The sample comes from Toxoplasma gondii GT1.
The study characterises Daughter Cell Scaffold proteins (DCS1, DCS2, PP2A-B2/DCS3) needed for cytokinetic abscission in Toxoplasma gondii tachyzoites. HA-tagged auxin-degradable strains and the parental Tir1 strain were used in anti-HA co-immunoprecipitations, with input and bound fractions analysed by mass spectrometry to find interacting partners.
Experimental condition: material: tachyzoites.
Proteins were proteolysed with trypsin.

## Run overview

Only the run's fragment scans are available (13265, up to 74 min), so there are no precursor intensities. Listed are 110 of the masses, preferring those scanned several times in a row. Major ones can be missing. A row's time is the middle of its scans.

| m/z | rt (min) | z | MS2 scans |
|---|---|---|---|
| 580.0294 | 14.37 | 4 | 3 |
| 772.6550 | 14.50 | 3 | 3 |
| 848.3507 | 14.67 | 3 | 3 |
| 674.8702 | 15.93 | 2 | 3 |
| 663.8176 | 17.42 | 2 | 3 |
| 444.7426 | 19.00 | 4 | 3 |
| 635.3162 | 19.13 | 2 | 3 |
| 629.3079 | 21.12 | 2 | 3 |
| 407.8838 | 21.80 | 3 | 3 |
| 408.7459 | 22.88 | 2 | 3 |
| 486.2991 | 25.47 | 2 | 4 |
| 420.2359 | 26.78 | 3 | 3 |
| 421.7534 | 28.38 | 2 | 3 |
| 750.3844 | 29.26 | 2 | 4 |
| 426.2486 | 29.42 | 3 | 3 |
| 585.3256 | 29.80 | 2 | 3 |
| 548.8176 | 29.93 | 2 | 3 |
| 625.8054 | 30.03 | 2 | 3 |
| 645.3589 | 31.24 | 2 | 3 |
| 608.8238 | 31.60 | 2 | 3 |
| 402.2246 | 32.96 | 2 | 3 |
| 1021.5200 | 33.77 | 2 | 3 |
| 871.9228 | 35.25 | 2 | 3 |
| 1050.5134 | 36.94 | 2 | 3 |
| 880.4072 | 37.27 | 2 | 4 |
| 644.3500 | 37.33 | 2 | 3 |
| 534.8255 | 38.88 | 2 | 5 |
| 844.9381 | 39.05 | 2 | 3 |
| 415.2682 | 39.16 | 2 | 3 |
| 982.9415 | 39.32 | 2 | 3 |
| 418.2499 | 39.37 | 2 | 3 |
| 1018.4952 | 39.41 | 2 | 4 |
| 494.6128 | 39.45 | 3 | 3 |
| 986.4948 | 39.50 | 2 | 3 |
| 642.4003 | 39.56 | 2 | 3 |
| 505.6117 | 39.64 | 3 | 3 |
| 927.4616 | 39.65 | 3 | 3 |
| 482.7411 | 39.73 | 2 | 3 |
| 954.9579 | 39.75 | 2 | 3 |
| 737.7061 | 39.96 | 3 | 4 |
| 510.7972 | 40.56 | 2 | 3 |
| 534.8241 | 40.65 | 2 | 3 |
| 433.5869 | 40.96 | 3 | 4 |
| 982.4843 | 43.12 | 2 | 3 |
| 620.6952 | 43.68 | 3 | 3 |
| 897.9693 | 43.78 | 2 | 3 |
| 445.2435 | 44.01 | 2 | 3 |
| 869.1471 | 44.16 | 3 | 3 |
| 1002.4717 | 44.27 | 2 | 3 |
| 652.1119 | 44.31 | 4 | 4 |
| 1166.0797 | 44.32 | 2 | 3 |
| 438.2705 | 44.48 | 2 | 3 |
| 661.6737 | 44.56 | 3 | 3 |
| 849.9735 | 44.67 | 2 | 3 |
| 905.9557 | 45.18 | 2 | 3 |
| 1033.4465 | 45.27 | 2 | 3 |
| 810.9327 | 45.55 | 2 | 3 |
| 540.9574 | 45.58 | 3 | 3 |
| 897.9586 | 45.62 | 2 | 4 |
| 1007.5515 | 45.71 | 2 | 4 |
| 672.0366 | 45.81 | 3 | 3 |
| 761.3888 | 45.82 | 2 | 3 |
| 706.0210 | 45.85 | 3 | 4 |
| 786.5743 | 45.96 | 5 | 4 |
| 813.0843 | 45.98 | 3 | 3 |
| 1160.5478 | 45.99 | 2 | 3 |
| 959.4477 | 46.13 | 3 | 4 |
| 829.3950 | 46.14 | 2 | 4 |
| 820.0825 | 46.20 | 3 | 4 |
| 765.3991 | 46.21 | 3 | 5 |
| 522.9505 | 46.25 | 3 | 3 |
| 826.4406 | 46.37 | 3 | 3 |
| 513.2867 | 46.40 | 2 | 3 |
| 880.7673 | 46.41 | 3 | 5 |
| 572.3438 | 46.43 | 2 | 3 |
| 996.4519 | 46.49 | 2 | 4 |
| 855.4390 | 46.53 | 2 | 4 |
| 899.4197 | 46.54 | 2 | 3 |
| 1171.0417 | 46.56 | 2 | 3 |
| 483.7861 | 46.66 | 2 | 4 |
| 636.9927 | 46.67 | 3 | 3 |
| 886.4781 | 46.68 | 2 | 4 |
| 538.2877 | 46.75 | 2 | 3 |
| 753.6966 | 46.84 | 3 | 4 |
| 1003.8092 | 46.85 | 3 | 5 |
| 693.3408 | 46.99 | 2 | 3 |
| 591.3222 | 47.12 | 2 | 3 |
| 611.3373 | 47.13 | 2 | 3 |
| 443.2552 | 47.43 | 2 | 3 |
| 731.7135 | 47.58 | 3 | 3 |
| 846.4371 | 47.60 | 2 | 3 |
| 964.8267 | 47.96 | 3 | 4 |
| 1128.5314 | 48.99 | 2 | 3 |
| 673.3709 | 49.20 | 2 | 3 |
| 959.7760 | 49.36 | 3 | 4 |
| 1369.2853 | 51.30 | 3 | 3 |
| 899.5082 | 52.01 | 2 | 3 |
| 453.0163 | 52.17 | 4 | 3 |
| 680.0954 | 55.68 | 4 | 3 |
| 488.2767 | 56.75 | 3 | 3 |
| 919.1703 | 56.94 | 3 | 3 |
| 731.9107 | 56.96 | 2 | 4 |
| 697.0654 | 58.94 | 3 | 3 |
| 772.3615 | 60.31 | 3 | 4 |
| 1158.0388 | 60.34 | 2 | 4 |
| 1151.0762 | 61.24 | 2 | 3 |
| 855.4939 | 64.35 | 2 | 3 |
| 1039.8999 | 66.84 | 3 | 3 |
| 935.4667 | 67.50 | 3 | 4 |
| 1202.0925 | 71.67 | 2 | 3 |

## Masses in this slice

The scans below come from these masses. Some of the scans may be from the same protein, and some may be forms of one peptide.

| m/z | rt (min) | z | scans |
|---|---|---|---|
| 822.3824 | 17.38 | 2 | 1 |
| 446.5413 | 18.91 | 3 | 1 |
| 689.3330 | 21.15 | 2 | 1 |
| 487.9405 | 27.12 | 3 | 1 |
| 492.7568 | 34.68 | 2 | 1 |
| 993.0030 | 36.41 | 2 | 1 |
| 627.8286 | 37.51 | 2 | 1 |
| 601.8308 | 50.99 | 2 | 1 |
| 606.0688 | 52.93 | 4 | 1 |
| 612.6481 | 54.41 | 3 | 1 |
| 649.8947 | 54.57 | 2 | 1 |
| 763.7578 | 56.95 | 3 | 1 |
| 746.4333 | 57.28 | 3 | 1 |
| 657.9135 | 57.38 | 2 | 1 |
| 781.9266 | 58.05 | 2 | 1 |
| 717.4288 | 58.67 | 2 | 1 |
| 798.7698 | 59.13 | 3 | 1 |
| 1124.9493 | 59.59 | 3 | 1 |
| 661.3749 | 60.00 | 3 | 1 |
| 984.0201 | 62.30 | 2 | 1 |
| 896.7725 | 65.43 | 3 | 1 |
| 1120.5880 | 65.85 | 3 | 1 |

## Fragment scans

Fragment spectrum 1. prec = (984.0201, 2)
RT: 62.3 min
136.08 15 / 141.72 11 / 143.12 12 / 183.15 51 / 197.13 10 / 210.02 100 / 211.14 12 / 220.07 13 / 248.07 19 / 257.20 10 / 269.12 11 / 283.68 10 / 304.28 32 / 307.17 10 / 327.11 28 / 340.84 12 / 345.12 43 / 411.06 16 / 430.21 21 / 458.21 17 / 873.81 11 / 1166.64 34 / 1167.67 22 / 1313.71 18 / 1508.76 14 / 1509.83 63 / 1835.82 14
Assignments: Imm-Y (136.08), a2 (220.07), b2 (248.07), b3-H2O (327.11), b3 (345.12), a4 (430.21), b4 (458.21), y10 (1166.64), y11 (1313.71), y13 (1509.83)
Possible sequences: {"C(cam)SPIPVFPSDLLFYLAK": "highly likely, 90%"}

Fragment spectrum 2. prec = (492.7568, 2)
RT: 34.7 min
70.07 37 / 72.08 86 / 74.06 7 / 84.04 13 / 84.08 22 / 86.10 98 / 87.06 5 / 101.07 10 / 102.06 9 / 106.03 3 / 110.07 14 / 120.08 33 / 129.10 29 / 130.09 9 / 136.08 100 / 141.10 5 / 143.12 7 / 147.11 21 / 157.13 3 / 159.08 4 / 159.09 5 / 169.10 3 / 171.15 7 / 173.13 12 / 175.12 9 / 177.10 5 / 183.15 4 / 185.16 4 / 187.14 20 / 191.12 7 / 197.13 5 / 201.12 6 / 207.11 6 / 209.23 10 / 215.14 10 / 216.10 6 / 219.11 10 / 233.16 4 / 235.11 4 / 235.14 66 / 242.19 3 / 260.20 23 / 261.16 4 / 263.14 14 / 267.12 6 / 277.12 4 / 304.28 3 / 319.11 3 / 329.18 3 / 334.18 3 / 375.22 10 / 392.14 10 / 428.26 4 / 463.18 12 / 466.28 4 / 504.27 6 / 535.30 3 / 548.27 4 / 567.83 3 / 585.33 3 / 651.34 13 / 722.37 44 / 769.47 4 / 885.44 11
Assignments: Imm-V (72.08), Imm-E-H2O (84.04), Imm-K-NH3 (84.08), Imm-L/I (86.10), Imm-E (102.06), Imm-F (120.08), y1-H2O (129.10), y1-NH3 (130.09), Imm-Y (136.08), y1 (147.11), int(AF-CO) (191.12), int(YA-CO) (207.11), int(AF) (219.11), int(YA) (235.11), a2 (235.14), y2-H2O (242.19), y2 (260.20), b2 (263.14), int(FE) (277.12), b3 (334.18), y3 (375.22), int(FED) (392.14), int(AFED) (463.18), y4 (504.27), y5 (651.34), y6 (722.37), y7 (885.44)
Possible sequences: {"VYAFEDLK": "almost certain, 99%"}

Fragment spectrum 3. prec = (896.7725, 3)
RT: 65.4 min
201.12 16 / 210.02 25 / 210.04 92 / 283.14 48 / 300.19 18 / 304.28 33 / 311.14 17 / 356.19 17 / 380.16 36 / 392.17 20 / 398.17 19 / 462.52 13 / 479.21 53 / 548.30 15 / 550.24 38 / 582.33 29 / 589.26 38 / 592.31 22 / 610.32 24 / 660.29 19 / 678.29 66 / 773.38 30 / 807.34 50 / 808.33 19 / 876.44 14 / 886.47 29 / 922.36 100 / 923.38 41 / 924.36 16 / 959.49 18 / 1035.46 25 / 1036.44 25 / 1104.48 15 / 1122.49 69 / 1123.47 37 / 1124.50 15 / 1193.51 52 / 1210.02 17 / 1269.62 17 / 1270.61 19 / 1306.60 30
Assignments: int(SL) (201.12), a2 (283.14), int(SVL) (300.19), b2 (311.14), b3-H2O (380.16), y3 (392.17), b3 (398.17), y4 (479.21), y5 (550.24), a5 (582.33), int(PESFQ) (589.26), b5-H2O (592.31), b5 (610.32), y7-H2O (660.29), y7 (678.29), y8 (807.34), y9 (922.36), y10 (1035.46), y11-H2O (1104.48), y11 (1122.49), y12 (1193.51), b11 (1269.62), y13 (1306.60)
Possible sequences: {"YFSVLPESFQALLASLDEGAASGC(cam)R": "almost certain, 99%"}

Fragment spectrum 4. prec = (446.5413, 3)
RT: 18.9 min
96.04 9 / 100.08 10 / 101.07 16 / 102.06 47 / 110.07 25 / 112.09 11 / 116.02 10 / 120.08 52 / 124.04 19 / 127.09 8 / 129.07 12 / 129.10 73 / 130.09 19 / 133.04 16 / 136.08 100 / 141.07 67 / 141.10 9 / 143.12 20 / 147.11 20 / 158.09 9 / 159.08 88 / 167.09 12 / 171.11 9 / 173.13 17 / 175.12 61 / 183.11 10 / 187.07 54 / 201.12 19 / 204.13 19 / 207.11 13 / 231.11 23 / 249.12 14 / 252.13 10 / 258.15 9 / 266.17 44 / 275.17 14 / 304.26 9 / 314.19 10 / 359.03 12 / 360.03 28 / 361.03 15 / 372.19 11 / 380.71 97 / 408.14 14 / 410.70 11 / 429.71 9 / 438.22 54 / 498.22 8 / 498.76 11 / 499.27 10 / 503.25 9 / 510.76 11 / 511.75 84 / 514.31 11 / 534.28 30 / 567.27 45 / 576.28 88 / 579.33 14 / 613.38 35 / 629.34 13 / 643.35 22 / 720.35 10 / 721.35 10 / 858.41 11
Assignments: Imm-E (102.06), Imm-R-NH3 (112.09), Imm-F (120.08), y1-NH3 (158.09), a2 (159.08), int(TV-CO) (173.13), y1 (175.12), int(TV-H2O) (183.11), b2 (187.07), int(TV) (201.12), y4^2+ (266.17), y2-NH3 (314.19), y6-NH3^2+ (372.19), y6^2+ (380.71), y7-NH3^2+ (429.71), y7^2+ (438.22), y8^2+ (511.75), y4-NH3 (514.31), y9-H2O^2+ (567.27), y9^2+ (576.28), y5-NH3 (629.34), y7-NH3 (858.41)
Possible sequences: {"GEEFDNDTVRR": "almost certain, 99%"}

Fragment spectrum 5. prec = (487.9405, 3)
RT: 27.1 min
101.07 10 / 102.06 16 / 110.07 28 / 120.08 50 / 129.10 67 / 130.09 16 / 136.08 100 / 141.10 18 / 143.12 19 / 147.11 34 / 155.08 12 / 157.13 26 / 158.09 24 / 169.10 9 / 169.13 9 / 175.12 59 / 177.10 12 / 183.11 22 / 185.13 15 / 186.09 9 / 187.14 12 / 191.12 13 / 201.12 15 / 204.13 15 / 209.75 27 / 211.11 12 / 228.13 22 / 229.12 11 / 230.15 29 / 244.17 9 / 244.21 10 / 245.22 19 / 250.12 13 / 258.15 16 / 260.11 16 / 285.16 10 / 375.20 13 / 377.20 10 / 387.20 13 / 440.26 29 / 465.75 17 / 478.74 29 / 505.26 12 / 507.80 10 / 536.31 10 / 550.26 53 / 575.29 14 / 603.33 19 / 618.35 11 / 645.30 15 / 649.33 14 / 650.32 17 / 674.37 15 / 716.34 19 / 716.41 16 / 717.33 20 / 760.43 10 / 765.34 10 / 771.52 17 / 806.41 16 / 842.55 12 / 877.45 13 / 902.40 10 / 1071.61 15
Assignments: Imm-Q (101.07), y1-H2O (129.10), y1-NH3 (130.09), Imm-Y (136.08), y1 (147.11), b2-NH3 (211.11), b2 (228.13), y10^2+ (507.80), y11^2+ (536.31), y7 (771.52), y8 (842.55), y11 (1071.61)
Possible sequences: {"LNYGGDAGVQVLKK": "highly likely, 90%"}

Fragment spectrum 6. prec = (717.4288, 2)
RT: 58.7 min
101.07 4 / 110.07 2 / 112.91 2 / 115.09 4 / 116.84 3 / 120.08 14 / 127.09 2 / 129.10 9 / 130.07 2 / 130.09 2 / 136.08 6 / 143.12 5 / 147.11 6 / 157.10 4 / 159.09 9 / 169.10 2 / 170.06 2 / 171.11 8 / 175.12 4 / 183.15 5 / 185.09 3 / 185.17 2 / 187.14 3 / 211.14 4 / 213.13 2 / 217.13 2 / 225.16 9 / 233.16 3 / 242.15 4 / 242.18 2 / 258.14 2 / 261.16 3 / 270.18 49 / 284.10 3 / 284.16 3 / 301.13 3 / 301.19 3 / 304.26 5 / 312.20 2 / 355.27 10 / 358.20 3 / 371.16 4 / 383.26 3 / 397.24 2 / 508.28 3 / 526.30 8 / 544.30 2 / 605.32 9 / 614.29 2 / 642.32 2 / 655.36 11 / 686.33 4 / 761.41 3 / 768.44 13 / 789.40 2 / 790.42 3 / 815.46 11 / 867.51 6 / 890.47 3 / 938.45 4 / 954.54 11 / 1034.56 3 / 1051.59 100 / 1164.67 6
Assignments: Imm-F (120.08), int(GV-CO) (129.10), a2 (143.12), int(GV) (157.10), b2 (171.11), y1 (175.12), int(LP-CO) (183.15), int(PS) (185.09), int(LP) (211.14), a3 (242.18), b3 (270.18), int(PSV) (284.16), a4 (355.27), b4 (383.26), y4 (508.28), y9^2+ (526.30), y5 (655.36), y6 (768.44), y7 (867.51), y8 (954.54), y9-NH3 (1034.56), y9 (1051.59), y10 (1164.67)
Possible sequences: {"LGVLPSVIFSFVR": "almost certain, 99%"}

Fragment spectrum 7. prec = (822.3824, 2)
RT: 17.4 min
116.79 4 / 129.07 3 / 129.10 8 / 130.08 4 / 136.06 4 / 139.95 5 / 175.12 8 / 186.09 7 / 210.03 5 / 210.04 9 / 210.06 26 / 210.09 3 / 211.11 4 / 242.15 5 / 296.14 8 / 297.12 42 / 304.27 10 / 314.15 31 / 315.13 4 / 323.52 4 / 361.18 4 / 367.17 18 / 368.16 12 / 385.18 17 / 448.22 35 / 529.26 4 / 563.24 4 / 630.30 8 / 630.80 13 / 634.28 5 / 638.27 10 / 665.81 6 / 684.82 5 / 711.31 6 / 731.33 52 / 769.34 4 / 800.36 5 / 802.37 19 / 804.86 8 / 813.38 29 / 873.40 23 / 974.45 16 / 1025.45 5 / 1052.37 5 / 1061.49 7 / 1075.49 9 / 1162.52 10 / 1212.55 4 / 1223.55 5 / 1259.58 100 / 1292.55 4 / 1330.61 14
Assignments: y1 (175.12), b2 (186.09), b3-H2O (296.14), b3-NH3 (297.12), b3 (314.15), b4-H2O (367.17), b4-NH3 (368.16), b4 (385.18), y4 (448.22), y11-H2O^2+ (529.26), y5 (563.24), y13^2+ (630.30), y6 (634.28), y14^2+ (665.81), y7 (731.33), y8 (802.37), precursor-H2O^2+ (813.38), y9 (873.40), y10 (974.45), y11 (1075.49), y12 (1162.52), y13 (1259.58), y14 (1330.61)
Possible sequences: {"QGQAPSTTAAPADGSER": "almost certain, 99%"}

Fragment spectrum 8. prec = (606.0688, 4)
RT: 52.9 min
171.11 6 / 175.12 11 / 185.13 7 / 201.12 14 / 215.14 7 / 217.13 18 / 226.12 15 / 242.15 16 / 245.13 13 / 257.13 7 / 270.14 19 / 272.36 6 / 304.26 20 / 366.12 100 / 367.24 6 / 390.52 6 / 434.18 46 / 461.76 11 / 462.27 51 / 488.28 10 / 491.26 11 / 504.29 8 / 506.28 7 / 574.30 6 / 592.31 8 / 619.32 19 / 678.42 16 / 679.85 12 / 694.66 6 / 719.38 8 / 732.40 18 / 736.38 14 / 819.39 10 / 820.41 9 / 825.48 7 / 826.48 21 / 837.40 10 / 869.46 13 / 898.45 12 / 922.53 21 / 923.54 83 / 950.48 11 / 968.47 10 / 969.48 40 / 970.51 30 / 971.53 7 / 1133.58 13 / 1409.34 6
Assignments: y1 (175.12), y4 (488.28), y12^3+ (491.26), y5 (619.32), y6 (732.40), y12^2+ (736.38), b8-H2O (819.39), b8 (837.40), y7 (869.46), b9 (950.48), y16^2+ (969.48), y8 (970.51), y9 (1133.58)
Possible sequences: {"AGELLHDTLPQLYTHLMEAIR": "almost certain, 99%"}

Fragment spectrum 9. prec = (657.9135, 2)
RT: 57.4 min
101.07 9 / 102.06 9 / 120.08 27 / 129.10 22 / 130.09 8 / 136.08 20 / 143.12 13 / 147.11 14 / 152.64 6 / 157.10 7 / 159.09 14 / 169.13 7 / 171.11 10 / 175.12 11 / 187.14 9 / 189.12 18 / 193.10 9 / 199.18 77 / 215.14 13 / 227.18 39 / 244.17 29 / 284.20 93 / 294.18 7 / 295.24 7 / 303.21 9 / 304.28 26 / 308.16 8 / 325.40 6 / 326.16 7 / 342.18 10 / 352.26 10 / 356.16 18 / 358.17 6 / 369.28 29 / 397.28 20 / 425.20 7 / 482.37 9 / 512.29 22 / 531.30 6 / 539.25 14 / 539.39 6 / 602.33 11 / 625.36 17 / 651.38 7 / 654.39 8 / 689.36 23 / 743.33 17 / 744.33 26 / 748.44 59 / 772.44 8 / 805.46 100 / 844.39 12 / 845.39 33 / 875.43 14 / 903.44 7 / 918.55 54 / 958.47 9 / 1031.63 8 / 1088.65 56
Assignments: Imm-F (120.08), y1-H2O (129.10), y1-NH3 (130.09), int(LG-CO) (143.12), y1 (147.11), int(LG) (171.11), a2 (199.18), b2 (227.18), b3 (284.20), y2 (294.18), int(PPF) (342.18), a4 (369.28), b4 (397.28), int(PPFLF) (602.33), y5 (651.38), y6 (748.44), y7 (805.46), y8 (918.55), y9 (1031.63), y10 (1088.65)
Possible sequences: {"LLGLLGPPFLFK": "almost certain, 99%"}

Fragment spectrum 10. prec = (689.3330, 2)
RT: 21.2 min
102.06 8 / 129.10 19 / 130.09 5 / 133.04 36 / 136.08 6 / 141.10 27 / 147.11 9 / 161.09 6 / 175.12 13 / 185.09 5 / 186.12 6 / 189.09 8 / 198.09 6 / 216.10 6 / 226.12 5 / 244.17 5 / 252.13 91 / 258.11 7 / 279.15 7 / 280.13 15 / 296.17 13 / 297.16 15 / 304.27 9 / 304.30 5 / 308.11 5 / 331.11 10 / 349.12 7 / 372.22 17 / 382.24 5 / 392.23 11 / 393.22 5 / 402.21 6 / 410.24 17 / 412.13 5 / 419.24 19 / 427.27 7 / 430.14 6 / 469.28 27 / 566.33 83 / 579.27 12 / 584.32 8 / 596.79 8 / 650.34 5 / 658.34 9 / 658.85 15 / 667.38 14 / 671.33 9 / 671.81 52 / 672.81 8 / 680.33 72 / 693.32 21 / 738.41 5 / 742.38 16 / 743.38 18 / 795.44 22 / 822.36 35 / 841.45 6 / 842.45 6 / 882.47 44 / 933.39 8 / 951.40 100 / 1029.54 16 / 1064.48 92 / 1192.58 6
Assignments: y1-H2O (129.10), y1-NH3 (130.09), Imm-C(cam) (133.04), y1 (147.11), a2 (161.09), b2 (189.09), int(SGA-H2O) (198.09), int(SGA) (216.10), b3-H2O (331.11), b3 (349.12), y3 (372.22), y4 (469.28), y5 (566.33), y6 (667.38), precursor-H2O^2+ (680.33), y7 (738.41), y8 (795.44), y9 (882.47), y10 (1029.54)
Possible sequences: {"TSC(cam)FSGATPPPQK": "highly likely, 90%"}

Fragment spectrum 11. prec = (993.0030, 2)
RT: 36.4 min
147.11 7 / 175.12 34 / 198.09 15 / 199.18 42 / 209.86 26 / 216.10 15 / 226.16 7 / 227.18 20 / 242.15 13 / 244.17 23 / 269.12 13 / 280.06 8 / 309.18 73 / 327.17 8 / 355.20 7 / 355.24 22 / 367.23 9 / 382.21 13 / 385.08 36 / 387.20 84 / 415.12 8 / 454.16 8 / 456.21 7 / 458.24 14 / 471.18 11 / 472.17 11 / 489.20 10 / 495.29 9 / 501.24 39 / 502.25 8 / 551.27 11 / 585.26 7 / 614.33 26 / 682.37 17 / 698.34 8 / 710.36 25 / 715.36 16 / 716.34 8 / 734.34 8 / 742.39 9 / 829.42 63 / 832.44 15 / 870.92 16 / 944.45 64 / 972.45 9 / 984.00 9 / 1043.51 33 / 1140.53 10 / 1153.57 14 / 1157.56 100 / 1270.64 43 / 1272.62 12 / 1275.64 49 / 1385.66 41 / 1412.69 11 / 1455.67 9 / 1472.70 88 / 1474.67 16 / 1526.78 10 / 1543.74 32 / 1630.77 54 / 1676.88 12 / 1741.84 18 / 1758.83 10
Assignments: y1 (175.12), int(QS-H2O) (198.09), a2 (199.18), int(QS) (216.10), b2 (227.18), int(IQ) (242.15), b3 (355.24), y3 (387.20), b5-H2O (495.29), y4 (501.24), y5 (614.33), b7-NH3 (698.34), b7 (715.36), y6 (742.39), y7 (829.42), y16-H2O^2+ (870.92), y8 (944.45), precursor-H2O^2+ (984.00), y9 (1043.51), y10-NH3 (1140.53), y10 (1157.56), y11 (1270.64), y12 (1385.66), y13-NH3 (1455.67), y13 (1472.70), y14 (1543.74), y15 (1630.77), y16 (1758.83)
Possible sequences: {"LIQSASDINVDSQLNPDR": "almost certain, 99%"}

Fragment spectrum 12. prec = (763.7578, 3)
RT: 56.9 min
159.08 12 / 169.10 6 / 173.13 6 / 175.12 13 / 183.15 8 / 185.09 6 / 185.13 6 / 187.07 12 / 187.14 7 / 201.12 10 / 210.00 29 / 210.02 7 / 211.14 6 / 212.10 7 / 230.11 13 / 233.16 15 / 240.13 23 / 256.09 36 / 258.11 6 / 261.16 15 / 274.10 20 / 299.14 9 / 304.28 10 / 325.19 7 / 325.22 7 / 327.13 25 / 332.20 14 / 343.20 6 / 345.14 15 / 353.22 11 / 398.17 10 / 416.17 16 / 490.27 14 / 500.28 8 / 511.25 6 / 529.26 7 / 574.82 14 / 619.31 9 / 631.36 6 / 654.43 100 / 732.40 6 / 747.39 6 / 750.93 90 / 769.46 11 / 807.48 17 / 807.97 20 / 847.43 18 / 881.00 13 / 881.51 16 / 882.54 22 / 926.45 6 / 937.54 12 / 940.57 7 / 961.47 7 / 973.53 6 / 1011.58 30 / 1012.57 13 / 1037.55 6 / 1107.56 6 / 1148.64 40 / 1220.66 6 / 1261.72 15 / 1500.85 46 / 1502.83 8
Assignments: a2 (159.08), int(PA) (169.10), y1 (175.12), int(IP-CO) (183.15), int(AL) (185.13), b2 (187.07), int(IP) (211.14), int(SAA-H2O) (212.10), int(SAA) (230.11), int(LF-CO) (233.16), int(PAA) (240.13), b3-H2O (256.09), int(LF) (261.16), b3 (274.10), b4-H2O (327.13), int(ALF) (332.20), int(SAAL) (343.20), b4 (345.14), int(IPAA) (353.22), b5-H2O (398.17), b5 (416.17), int(PAALH) (490.27), b6-H2O (511.25), b6 (529.26), y10^2+ (574.82), int(PAALHE) (619.31), y11^2+ (631.36), y6 (654.43), y14^2+ (750.93), y7 (769.46), y15^2+ (807.48), y16^2+ (881.00), y8 (882.54), y17^2+ (937.54), y9 (1011.58), y10 (1148.64), y11 (1261.72), y14 (1500.85)
Possible sequences: {"ADSAALFIPAALHEIDPVGLLR": "almost certain, 99%"}

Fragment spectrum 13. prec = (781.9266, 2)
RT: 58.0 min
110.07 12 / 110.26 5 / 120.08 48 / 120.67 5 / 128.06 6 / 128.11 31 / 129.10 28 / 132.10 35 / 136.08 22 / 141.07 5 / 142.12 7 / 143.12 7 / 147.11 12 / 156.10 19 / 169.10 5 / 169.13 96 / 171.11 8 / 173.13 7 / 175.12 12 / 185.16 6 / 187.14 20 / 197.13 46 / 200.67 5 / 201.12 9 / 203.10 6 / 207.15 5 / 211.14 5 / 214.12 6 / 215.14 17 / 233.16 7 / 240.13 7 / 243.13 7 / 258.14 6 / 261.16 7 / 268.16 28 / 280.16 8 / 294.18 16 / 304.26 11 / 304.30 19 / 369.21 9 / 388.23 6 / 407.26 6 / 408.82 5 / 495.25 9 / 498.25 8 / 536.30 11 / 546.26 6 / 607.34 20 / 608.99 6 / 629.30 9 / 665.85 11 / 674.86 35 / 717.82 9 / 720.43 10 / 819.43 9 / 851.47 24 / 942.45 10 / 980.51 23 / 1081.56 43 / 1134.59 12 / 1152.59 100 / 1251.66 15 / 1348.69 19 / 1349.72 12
Assignments: Imm-F (120.08), y1-H2O (129.10), int(VA-CO) (143.12), y1 (147.11), int(VA) (171.11), a2 (187.14), b2-H2O (197.13), b2 (215.14), int(LF-CO) (233.16), int(EL) (243.13), int(LF) (261.16), int(PVA) (268.16), y2 (294.18), int(TPVA) (369.21), y3 (407.26), int(PVATE) (498.25), y4 (536.30), y5 (607.34), int(PVATEM) (629.30), y12-H2O^2+ (665.85), y12^2+ (674.86), y6 (720.43), y7 (851.47), y8 (980.51), y9 (1081.56), y10-H2O (1134.59), y10 (1152.59), y11 (1251.66), y12 (1348.69)
Possible sequences: {"LTPVATEMLAELFK": "almost certain, 99%"}

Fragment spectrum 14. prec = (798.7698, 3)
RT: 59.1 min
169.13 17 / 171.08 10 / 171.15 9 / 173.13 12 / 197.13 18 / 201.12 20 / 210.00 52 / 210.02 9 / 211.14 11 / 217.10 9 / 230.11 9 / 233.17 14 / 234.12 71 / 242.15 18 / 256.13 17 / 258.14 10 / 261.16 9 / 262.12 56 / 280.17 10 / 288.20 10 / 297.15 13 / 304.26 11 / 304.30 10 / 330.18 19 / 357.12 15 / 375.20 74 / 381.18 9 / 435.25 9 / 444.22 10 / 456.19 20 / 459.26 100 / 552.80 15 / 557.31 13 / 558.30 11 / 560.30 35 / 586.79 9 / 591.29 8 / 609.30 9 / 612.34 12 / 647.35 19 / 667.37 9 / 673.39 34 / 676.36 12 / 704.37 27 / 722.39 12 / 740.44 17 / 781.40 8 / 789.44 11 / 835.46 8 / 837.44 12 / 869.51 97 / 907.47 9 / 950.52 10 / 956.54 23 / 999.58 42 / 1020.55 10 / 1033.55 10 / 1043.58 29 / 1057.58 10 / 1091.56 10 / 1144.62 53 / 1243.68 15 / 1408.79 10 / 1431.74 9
Assignments: int(PV-CO) (169.13), int(SI-CO) (173.13), int(PV) (197.13), int(SI) (201.12), int(FI-CO) (233.17), a2 (234.12), int(IQ) (242.15), y2-NH3 (258.14), int(FI) (261.16), b2 (262.12), b3 (375.20), y8^2+ (435.25), y4 (459.26), y5 (560.30), b5-H2O (591.29), b5 (609.30), y6 (673.39), b6-H2O (704.37), b6 (722.39), b7 (835.46), y8 (869.51), y9 (956.54), b9-NH3 (1033.55), y10 (1043.58), y11 (1144.62), y12 (1243.68)
Possible sequences: {"NFIFSIIQSTVTSSPVLTPSQK": "almost certain, 99%"}

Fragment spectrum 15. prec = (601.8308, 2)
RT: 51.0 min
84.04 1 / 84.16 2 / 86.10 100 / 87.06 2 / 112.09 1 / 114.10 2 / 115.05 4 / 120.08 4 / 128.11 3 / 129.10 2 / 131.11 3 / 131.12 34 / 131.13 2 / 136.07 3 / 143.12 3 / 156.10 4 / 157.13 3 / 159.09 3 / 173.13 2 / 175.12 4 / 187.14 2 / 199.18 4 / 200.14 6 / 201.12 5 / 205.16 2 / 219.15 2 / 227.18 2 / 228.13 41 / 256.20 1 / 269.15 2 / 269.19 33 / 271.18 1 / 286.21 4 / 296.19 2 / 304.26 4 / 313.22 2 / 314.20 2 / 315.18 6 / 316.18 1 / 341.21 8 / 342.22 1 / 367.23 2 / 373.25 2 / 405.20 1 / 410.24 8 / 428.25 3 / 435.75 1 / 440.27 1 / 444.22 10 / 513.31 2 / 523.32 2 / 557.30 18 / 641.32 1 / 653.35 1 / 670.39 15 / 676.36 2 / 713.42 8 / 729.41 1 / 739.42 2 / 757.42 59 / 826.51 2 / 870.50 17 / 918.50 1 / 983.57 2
Assignments: no assignments
Possible sequences: unknown

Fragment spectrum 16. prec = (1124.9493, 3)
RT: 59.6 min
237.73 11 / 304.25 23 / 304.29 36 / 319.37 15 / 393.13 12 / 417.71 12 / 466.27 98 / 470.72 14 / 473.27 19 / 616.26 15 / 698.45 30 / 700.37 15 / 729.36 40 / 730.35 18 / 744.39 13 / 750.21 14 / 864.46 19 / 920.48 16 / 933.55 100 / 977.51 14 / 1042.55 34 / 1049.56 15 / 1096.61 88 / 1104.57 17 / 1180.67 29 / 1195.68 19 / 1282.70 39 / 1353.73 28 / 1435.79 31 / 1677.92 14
Assignments: y4 (466.27), int(PFDQQ) (616.26), y9 (933.55), b9 (1042.55), y10 (1096.61), y11 (1195.68), y12 (1282.70), y13 (1353.73)
Possible sequences: {"SLLPFDQQLPSPSTPSPLIASVYPLASVPPPR picked at isotope +1": "about even, 60%"}

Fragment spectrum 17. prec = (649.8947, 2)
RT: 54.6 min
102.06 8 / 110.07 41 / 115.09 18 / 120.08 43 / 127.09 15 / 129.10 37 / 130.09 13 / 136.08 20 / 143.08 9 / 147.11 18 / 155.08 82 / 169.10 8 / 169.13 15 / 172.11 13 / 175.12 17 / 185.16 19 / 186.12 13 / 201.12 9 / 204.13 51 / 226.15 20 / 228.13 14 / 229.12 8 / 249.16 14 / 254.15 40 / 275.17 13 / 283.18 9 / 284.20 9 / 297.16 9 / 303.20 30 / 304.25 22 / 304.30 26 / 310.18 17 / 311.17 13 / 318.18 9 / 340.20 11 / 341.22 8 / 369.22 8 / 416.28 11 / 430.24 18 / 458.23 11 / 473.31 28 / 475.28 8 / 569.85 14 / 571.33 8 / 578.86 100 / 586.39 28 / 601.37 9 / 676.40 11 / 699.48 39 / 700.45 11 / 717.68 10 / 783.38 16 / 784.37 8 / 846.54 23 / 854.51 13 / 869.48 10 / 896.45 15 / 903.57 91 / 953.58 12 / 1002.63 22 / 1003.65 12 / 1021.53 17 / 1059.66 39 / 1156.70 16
Assignments: a2 (115.09), Imm-F (120.08), int(PG-CO) (127.09), y1-H2O (129.10), y1-NH3 (130.09), b2 (143.08), y1 (147.11), int(PG) (155.08), int(AP) (169.10), y2-H2O (186.12), y2 (204.13), int(PGV) (254.15), int(LLG) (284.20), b4 (297.16), y3 (303.20), int(PGVG) (311.17), int(GFL) (318.18), y4 (416.28), int(PGVGF) (458.23), y5 (473.31), y12^2+ (578.86), y6 (586.39), y7 (699.48), y8 (846.54), y9 (903.57), y10 (1002.63), y11 (1059.66), y12 (1156.70)
Possible sequences: {"AAPGVGFLLGLVGK": "almost certain, 99%"}

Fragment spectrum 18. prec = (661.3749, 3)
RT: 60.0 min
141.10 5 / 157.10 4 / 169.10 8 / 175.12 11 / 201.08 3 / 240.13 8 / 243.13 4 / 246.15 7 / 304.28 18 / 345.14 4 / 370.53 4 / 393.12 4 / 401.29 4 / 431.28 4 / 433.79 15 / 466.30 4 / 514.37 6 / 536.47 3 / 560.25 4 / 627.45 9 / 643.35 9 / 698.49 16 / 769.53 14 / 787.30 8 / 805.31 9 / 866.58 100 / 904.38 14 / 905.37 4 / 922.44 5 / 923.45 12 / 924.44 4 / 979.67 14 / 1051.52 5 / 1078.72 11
Assignments: int(PA-CO) (141.10), int(PA) (169.10), y1 (175.12), int(PAA) (240.13), b4 (345.14), y3 (401.29), y8^2+ (433.79), int(PAALL) (466.30), y4 (514.37), y5 (627.45), y6 (698.49), y7 (769.53), b9-H2O (787.30), b9 (805.31), y8 (866.58), b10 (904.38), y9 (979.67), y10 (1078.72)
Possible sequences: {"GSEASC(cam)AAAVVLPAALLLLR": "almost certain, 99%"}

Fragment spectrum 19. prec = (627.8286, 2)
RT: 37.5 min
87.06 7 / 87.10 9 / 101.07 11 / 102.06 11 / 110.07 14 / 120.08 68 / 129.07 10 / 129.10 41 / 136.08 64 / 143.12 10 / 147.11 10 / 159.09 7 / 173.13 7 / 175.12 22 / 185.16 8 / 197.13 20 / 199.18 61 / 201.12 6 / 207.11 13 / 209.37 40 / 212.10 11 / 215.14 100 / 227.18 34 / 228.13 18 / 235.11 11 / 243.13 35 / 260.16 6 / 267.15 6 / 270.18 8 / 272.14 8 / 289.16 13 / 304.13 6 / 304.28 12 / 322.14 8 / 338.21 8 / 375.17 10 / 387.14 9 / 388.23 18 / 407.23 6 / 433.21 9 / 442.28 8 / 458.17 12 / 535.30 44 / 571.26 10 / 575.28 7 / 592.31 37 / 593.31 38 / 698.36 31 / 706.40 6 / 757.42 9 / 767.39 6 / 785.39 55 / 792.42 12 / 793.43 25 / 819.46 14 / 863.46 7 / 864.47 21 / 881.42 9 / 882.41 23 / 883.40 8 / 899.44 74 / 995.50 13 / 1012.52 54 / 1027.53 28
Assignments: Imm-N (87.06), a1 (102.06), Imm-F (120.08), Imm-Y (136.08), y1 (175.12), int(IL-CO) (199.18), a2 (215.14), int(IL) (227.18), int(LN) (228.13), b2 (243.13), y2-NH3 (272.14), y2 (289.16), b3-H2O (338.21), y3 (388.23), y4 (535.30), y5 (698.36), y6-H2O (767.39), y6 (785.39), y7-H2O (881.42), y7-NH3 (882.41), y7 (899.44), y8-NH3 (995.50), y8 (1012.52)
Possible sequences: {"EILNSYFVNR": "almost certain, 99%"}

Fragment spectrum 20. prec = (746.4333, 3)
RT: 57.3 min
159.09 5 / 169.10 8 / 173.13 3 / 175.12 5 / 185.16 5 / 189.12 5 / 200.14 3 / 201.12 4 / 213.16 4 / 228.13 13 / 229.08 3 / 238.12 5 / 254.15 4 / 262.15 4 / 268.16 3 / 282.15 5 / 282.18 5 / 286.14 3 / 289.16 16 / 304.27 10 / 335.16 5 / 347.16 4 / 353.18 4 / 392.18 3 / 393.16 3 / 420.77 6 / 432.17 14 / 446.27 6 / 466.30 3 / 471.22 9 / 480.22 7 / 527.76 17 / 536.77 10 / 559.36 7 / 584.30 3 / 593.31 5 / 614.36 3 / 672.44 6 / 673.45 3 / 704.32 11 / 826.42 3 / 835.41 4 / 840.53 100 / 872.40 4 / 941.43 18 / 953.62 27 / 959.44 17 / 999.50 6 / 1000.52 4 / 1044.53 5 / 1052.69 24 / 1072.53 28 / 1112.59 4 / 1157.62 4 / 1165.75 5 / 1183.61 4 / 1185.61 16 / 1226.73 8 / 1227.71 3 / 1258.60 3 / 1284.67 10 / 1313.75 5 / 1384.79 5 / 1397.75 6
Assignments: int(PA) (169.10), int(SL-CO) (173.13), y1 (175.12), int(LV-CO) (185.16), int(SL) (201.12), int(LV) (213.16), y2 (262.15), int(LPA) (282.18), b7-H2O^2+ (392.18), y8^2+ (420.77), y4 (446.27), int(PALLA) (466.30), b9-H2O^2+ (471.22), b9^2+ (480.22), b10-H2O^2+ (527.76), b10^2+ (536.77), y5 (559.36), b11-H2O^2+ (584.30), b11^2+ (593.31), y6 (672.44), b6 (704.32), y8 (840.53), b8 (872.40), b9-H2O (941.43), y9 (953.62), b9 (959.44), a10 (1044.53), y10 (1052.69), b10 (1072.53), a11 (1157.62), y11 (1165.75), b11 (1185.61), b12 (1284.67), b13 (1397.75)
Possible sequences: {"SREETTPASLLVLPALLALSR": "almost certain, 99%"}

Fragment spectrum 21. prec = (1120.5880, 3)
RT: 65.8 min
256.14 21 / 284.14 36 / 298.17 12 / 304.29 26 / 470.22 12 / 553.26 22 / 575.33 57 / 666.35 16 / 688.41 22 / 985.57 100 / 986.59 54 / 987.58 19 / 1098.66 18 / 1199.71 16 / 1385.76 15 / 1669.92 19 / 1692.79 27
Assignments: int(PW-CO) (256.14), int(PW) (284.14), int(SPL) (298.17), int(PWW) (470.22), y5 (575.33), y6 (688.41), y9 (985.57), y10 (1098.66), y11 (1199.71), y12 (1385.76)
Possible sequences: {"SFTSPFPSTQAATSPLAPWWTLPVTLPLSMK": "about even, 60%"}

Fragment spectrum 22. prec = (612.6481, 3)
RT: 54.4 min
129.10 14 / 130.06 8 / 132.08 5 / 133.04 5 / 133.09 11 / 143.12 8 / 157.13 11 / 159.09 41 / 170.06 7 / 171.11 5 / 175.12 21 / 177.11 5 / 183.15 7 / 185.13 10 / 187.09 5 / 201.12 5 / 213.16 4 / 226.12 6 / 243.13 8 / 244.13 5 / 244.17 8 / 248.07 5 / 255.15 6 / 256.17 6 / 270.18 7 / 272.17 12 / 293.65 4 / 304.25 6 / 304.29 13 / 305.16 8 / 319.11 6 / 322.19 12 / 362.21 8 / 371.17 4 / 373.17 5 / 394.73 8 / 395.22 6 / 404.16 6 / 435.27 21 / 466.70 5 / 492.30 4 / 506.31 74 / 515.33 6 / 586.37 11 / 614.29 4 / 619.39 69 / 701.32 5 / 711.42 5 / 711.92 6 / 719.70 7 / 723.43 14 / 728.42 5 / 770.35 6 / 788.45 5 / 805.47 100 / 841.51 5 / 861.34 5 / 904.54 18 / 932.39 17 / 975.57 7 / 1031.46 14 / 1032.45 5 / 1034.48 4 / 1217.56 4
Assignments: Imm-C(cam) (133.04), int(AV-CO) (143.12), int(LA-CO) (157.13), Imm-W (159.09), int(AV) (171.11), y1 (175.12), int(LA) (185.13), int(LS) (201.12), b2-H2O (226.12), b2 (244.13), int(SC(cam)) (248.07), y2-NH3 (305.16), int(SC(cam)A) (319.11), y2 (322.19), y6-NH3^2+ (394.73), b3 (404.16), y3 (435.27), b8^2+ (466.70), y4 (506.31), b5 (614.29), y5 (619.39), b6 (701.32), y6-NH3 (788.45), y6 (805.47), b7 (861.34), y7 (904.54), b8 (932.39), y8 (975.57), b9 (1031.46), b10 (1217.56)
Possible sequences: {"DKC(cam)PLSC(cam)AVWLALFR": "almost certain, 98%"}

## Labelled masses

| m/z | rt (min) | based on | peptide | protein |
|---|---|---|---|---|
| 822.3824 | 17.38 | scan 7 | QGQAPSTTAAPADGSER | Non-specific serine/threonine protein kinase (S7WDQ9) |
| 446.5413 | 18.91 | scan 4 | GEEFDNDTVRR | Uncharacterized protein (S7UK74) |
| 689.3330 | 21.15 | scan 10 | TSC(cam)FSGATPPPQK | MA3 domain-containing protein (A0A125YUI3) |
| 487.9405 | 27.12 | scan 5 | LNYGGDAGVQVLKK | MA3 domain-containing protein (A0A125YUI3) |
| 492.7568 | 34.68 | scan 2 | VYAFEDLK | Uncharacterized protein (S7UK74) |
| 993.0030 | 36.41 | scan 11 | LIQSASDINVDSQLNPDR | MA3 domain-containing protein (A0A125YUI3) |
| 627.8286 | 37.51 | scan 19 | EILNSYFVNR | MA3 domain-containing protein (A0A125YUI3) |
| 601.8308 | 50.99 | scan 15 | unassigned | - |
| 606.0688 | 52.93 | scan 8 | AGELLHDTLPQLYTHLMEAIR | Non-specific serine/threonine protein kinase (S7WDQ9) |
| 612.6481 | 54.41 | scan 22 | DKC(cam)PLSC(cam)AVWLALFR | 3-hydroxyisobutyryl-CoA hydrolase (S7UW53) |
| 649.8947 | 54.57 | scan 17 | AAPGVGFLLGLVGK | 3-hydroxyisobutyryl-CoA hydrolase (S7UW53) |
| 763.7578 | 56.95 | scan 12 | ADSAALFIPAALHEIDPVGLLR | Non-specific serine/threonine protein kinase (S7WDQ9) |
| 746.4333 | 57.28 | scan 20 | SREETTPASLLVLPALLALSR | Non-specific serine/threonine protein kinase (S7WDQ9) |
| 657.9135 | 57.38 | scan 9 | LLGLLGPPFLFK | Non-specific serine/threonine protein kinase (S7WDQ9) |
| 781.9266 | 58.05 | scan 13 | LTPVATEMLAELFK | Non-specific serine/threonine protein kinase (S7WDQ9) |
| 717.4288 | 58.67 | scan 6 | LGVLPSVIFSFVR | Non-specific serine/threonine protein kinase (S7WDQ9) |
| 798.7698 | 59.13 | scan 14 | NFIFSIIQSTVTSSPVLTPSQK | Non-specific serine/threonine protein kinase (S7WDQ9) |
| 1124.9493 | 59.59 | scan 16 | SLLPFDQQLPSPSTPSPLIASVYPLASVPPPR picked at isotope +1 (uncertain) | Non-specific serine/threonine protein kinase (S7WDQ9), if the peptide is right |
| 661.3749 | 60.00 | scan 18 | GSEASC(cam)AAAVVLPAALLLLR | Non-specific serine/threonine protein kinase (S7WDQ9) |
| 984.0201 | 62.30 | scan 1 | C(cam)SPIPVFPSDLLFYLAK | Non-specific serine/threonine protein kinase (S7WDQ9) |
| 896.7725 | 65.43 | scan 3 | YFSVLPESFQALLASLDEGAASGC(cam)R | 3-hydroxyisobutyryl-CoA hydrolase (S7UW53) |
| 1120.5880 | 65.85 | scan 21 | SFTSPFPSTQAATSPLAPWWTLPVTLPLSMK (uncertain) | Non-specific serine/threonine protein kinase (S7WDQ9), if the peptide is right |

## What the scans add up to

- Scans 1, 6, 7, 8, 9, 12, 13, 14, 18 and 20: 10 peptides of Non-specific serine/threonine protein kinase (TGGT1_268370, S7WDQ9). These scans cover residues 357-376, 586-606, 799-810, 1290-1306, 3195-3216, 5872-5885, 5908-5928, 6826-6842, 7238-7259 and 8290-8302 of its 8429 residues. Scans 16 and 21 may belong here too.
- Scans 2 and 4: 2 peptides of Uncharacterized protein (TGGT1_222100, S7UK74). These scans cover residues 93-103 and 605-612 of its 1140 residues.
- Scans 3, 17 and 22: 3 peptides of 3-hydroxyisobutyryl-CoA hydrolase (TGGT1_224090, S7UW53). These scans cover residues 282-295, 389-413 and 424-438 of its 536 residues.
- Scans 5, 10, 11 and 19: 4 peptides of MA3 domain-containing protein (TGGT1_286750, A0A125YUI3). These scans cover residues 60-72, 86-95, 160-177 and 349-362 of its 515 residues.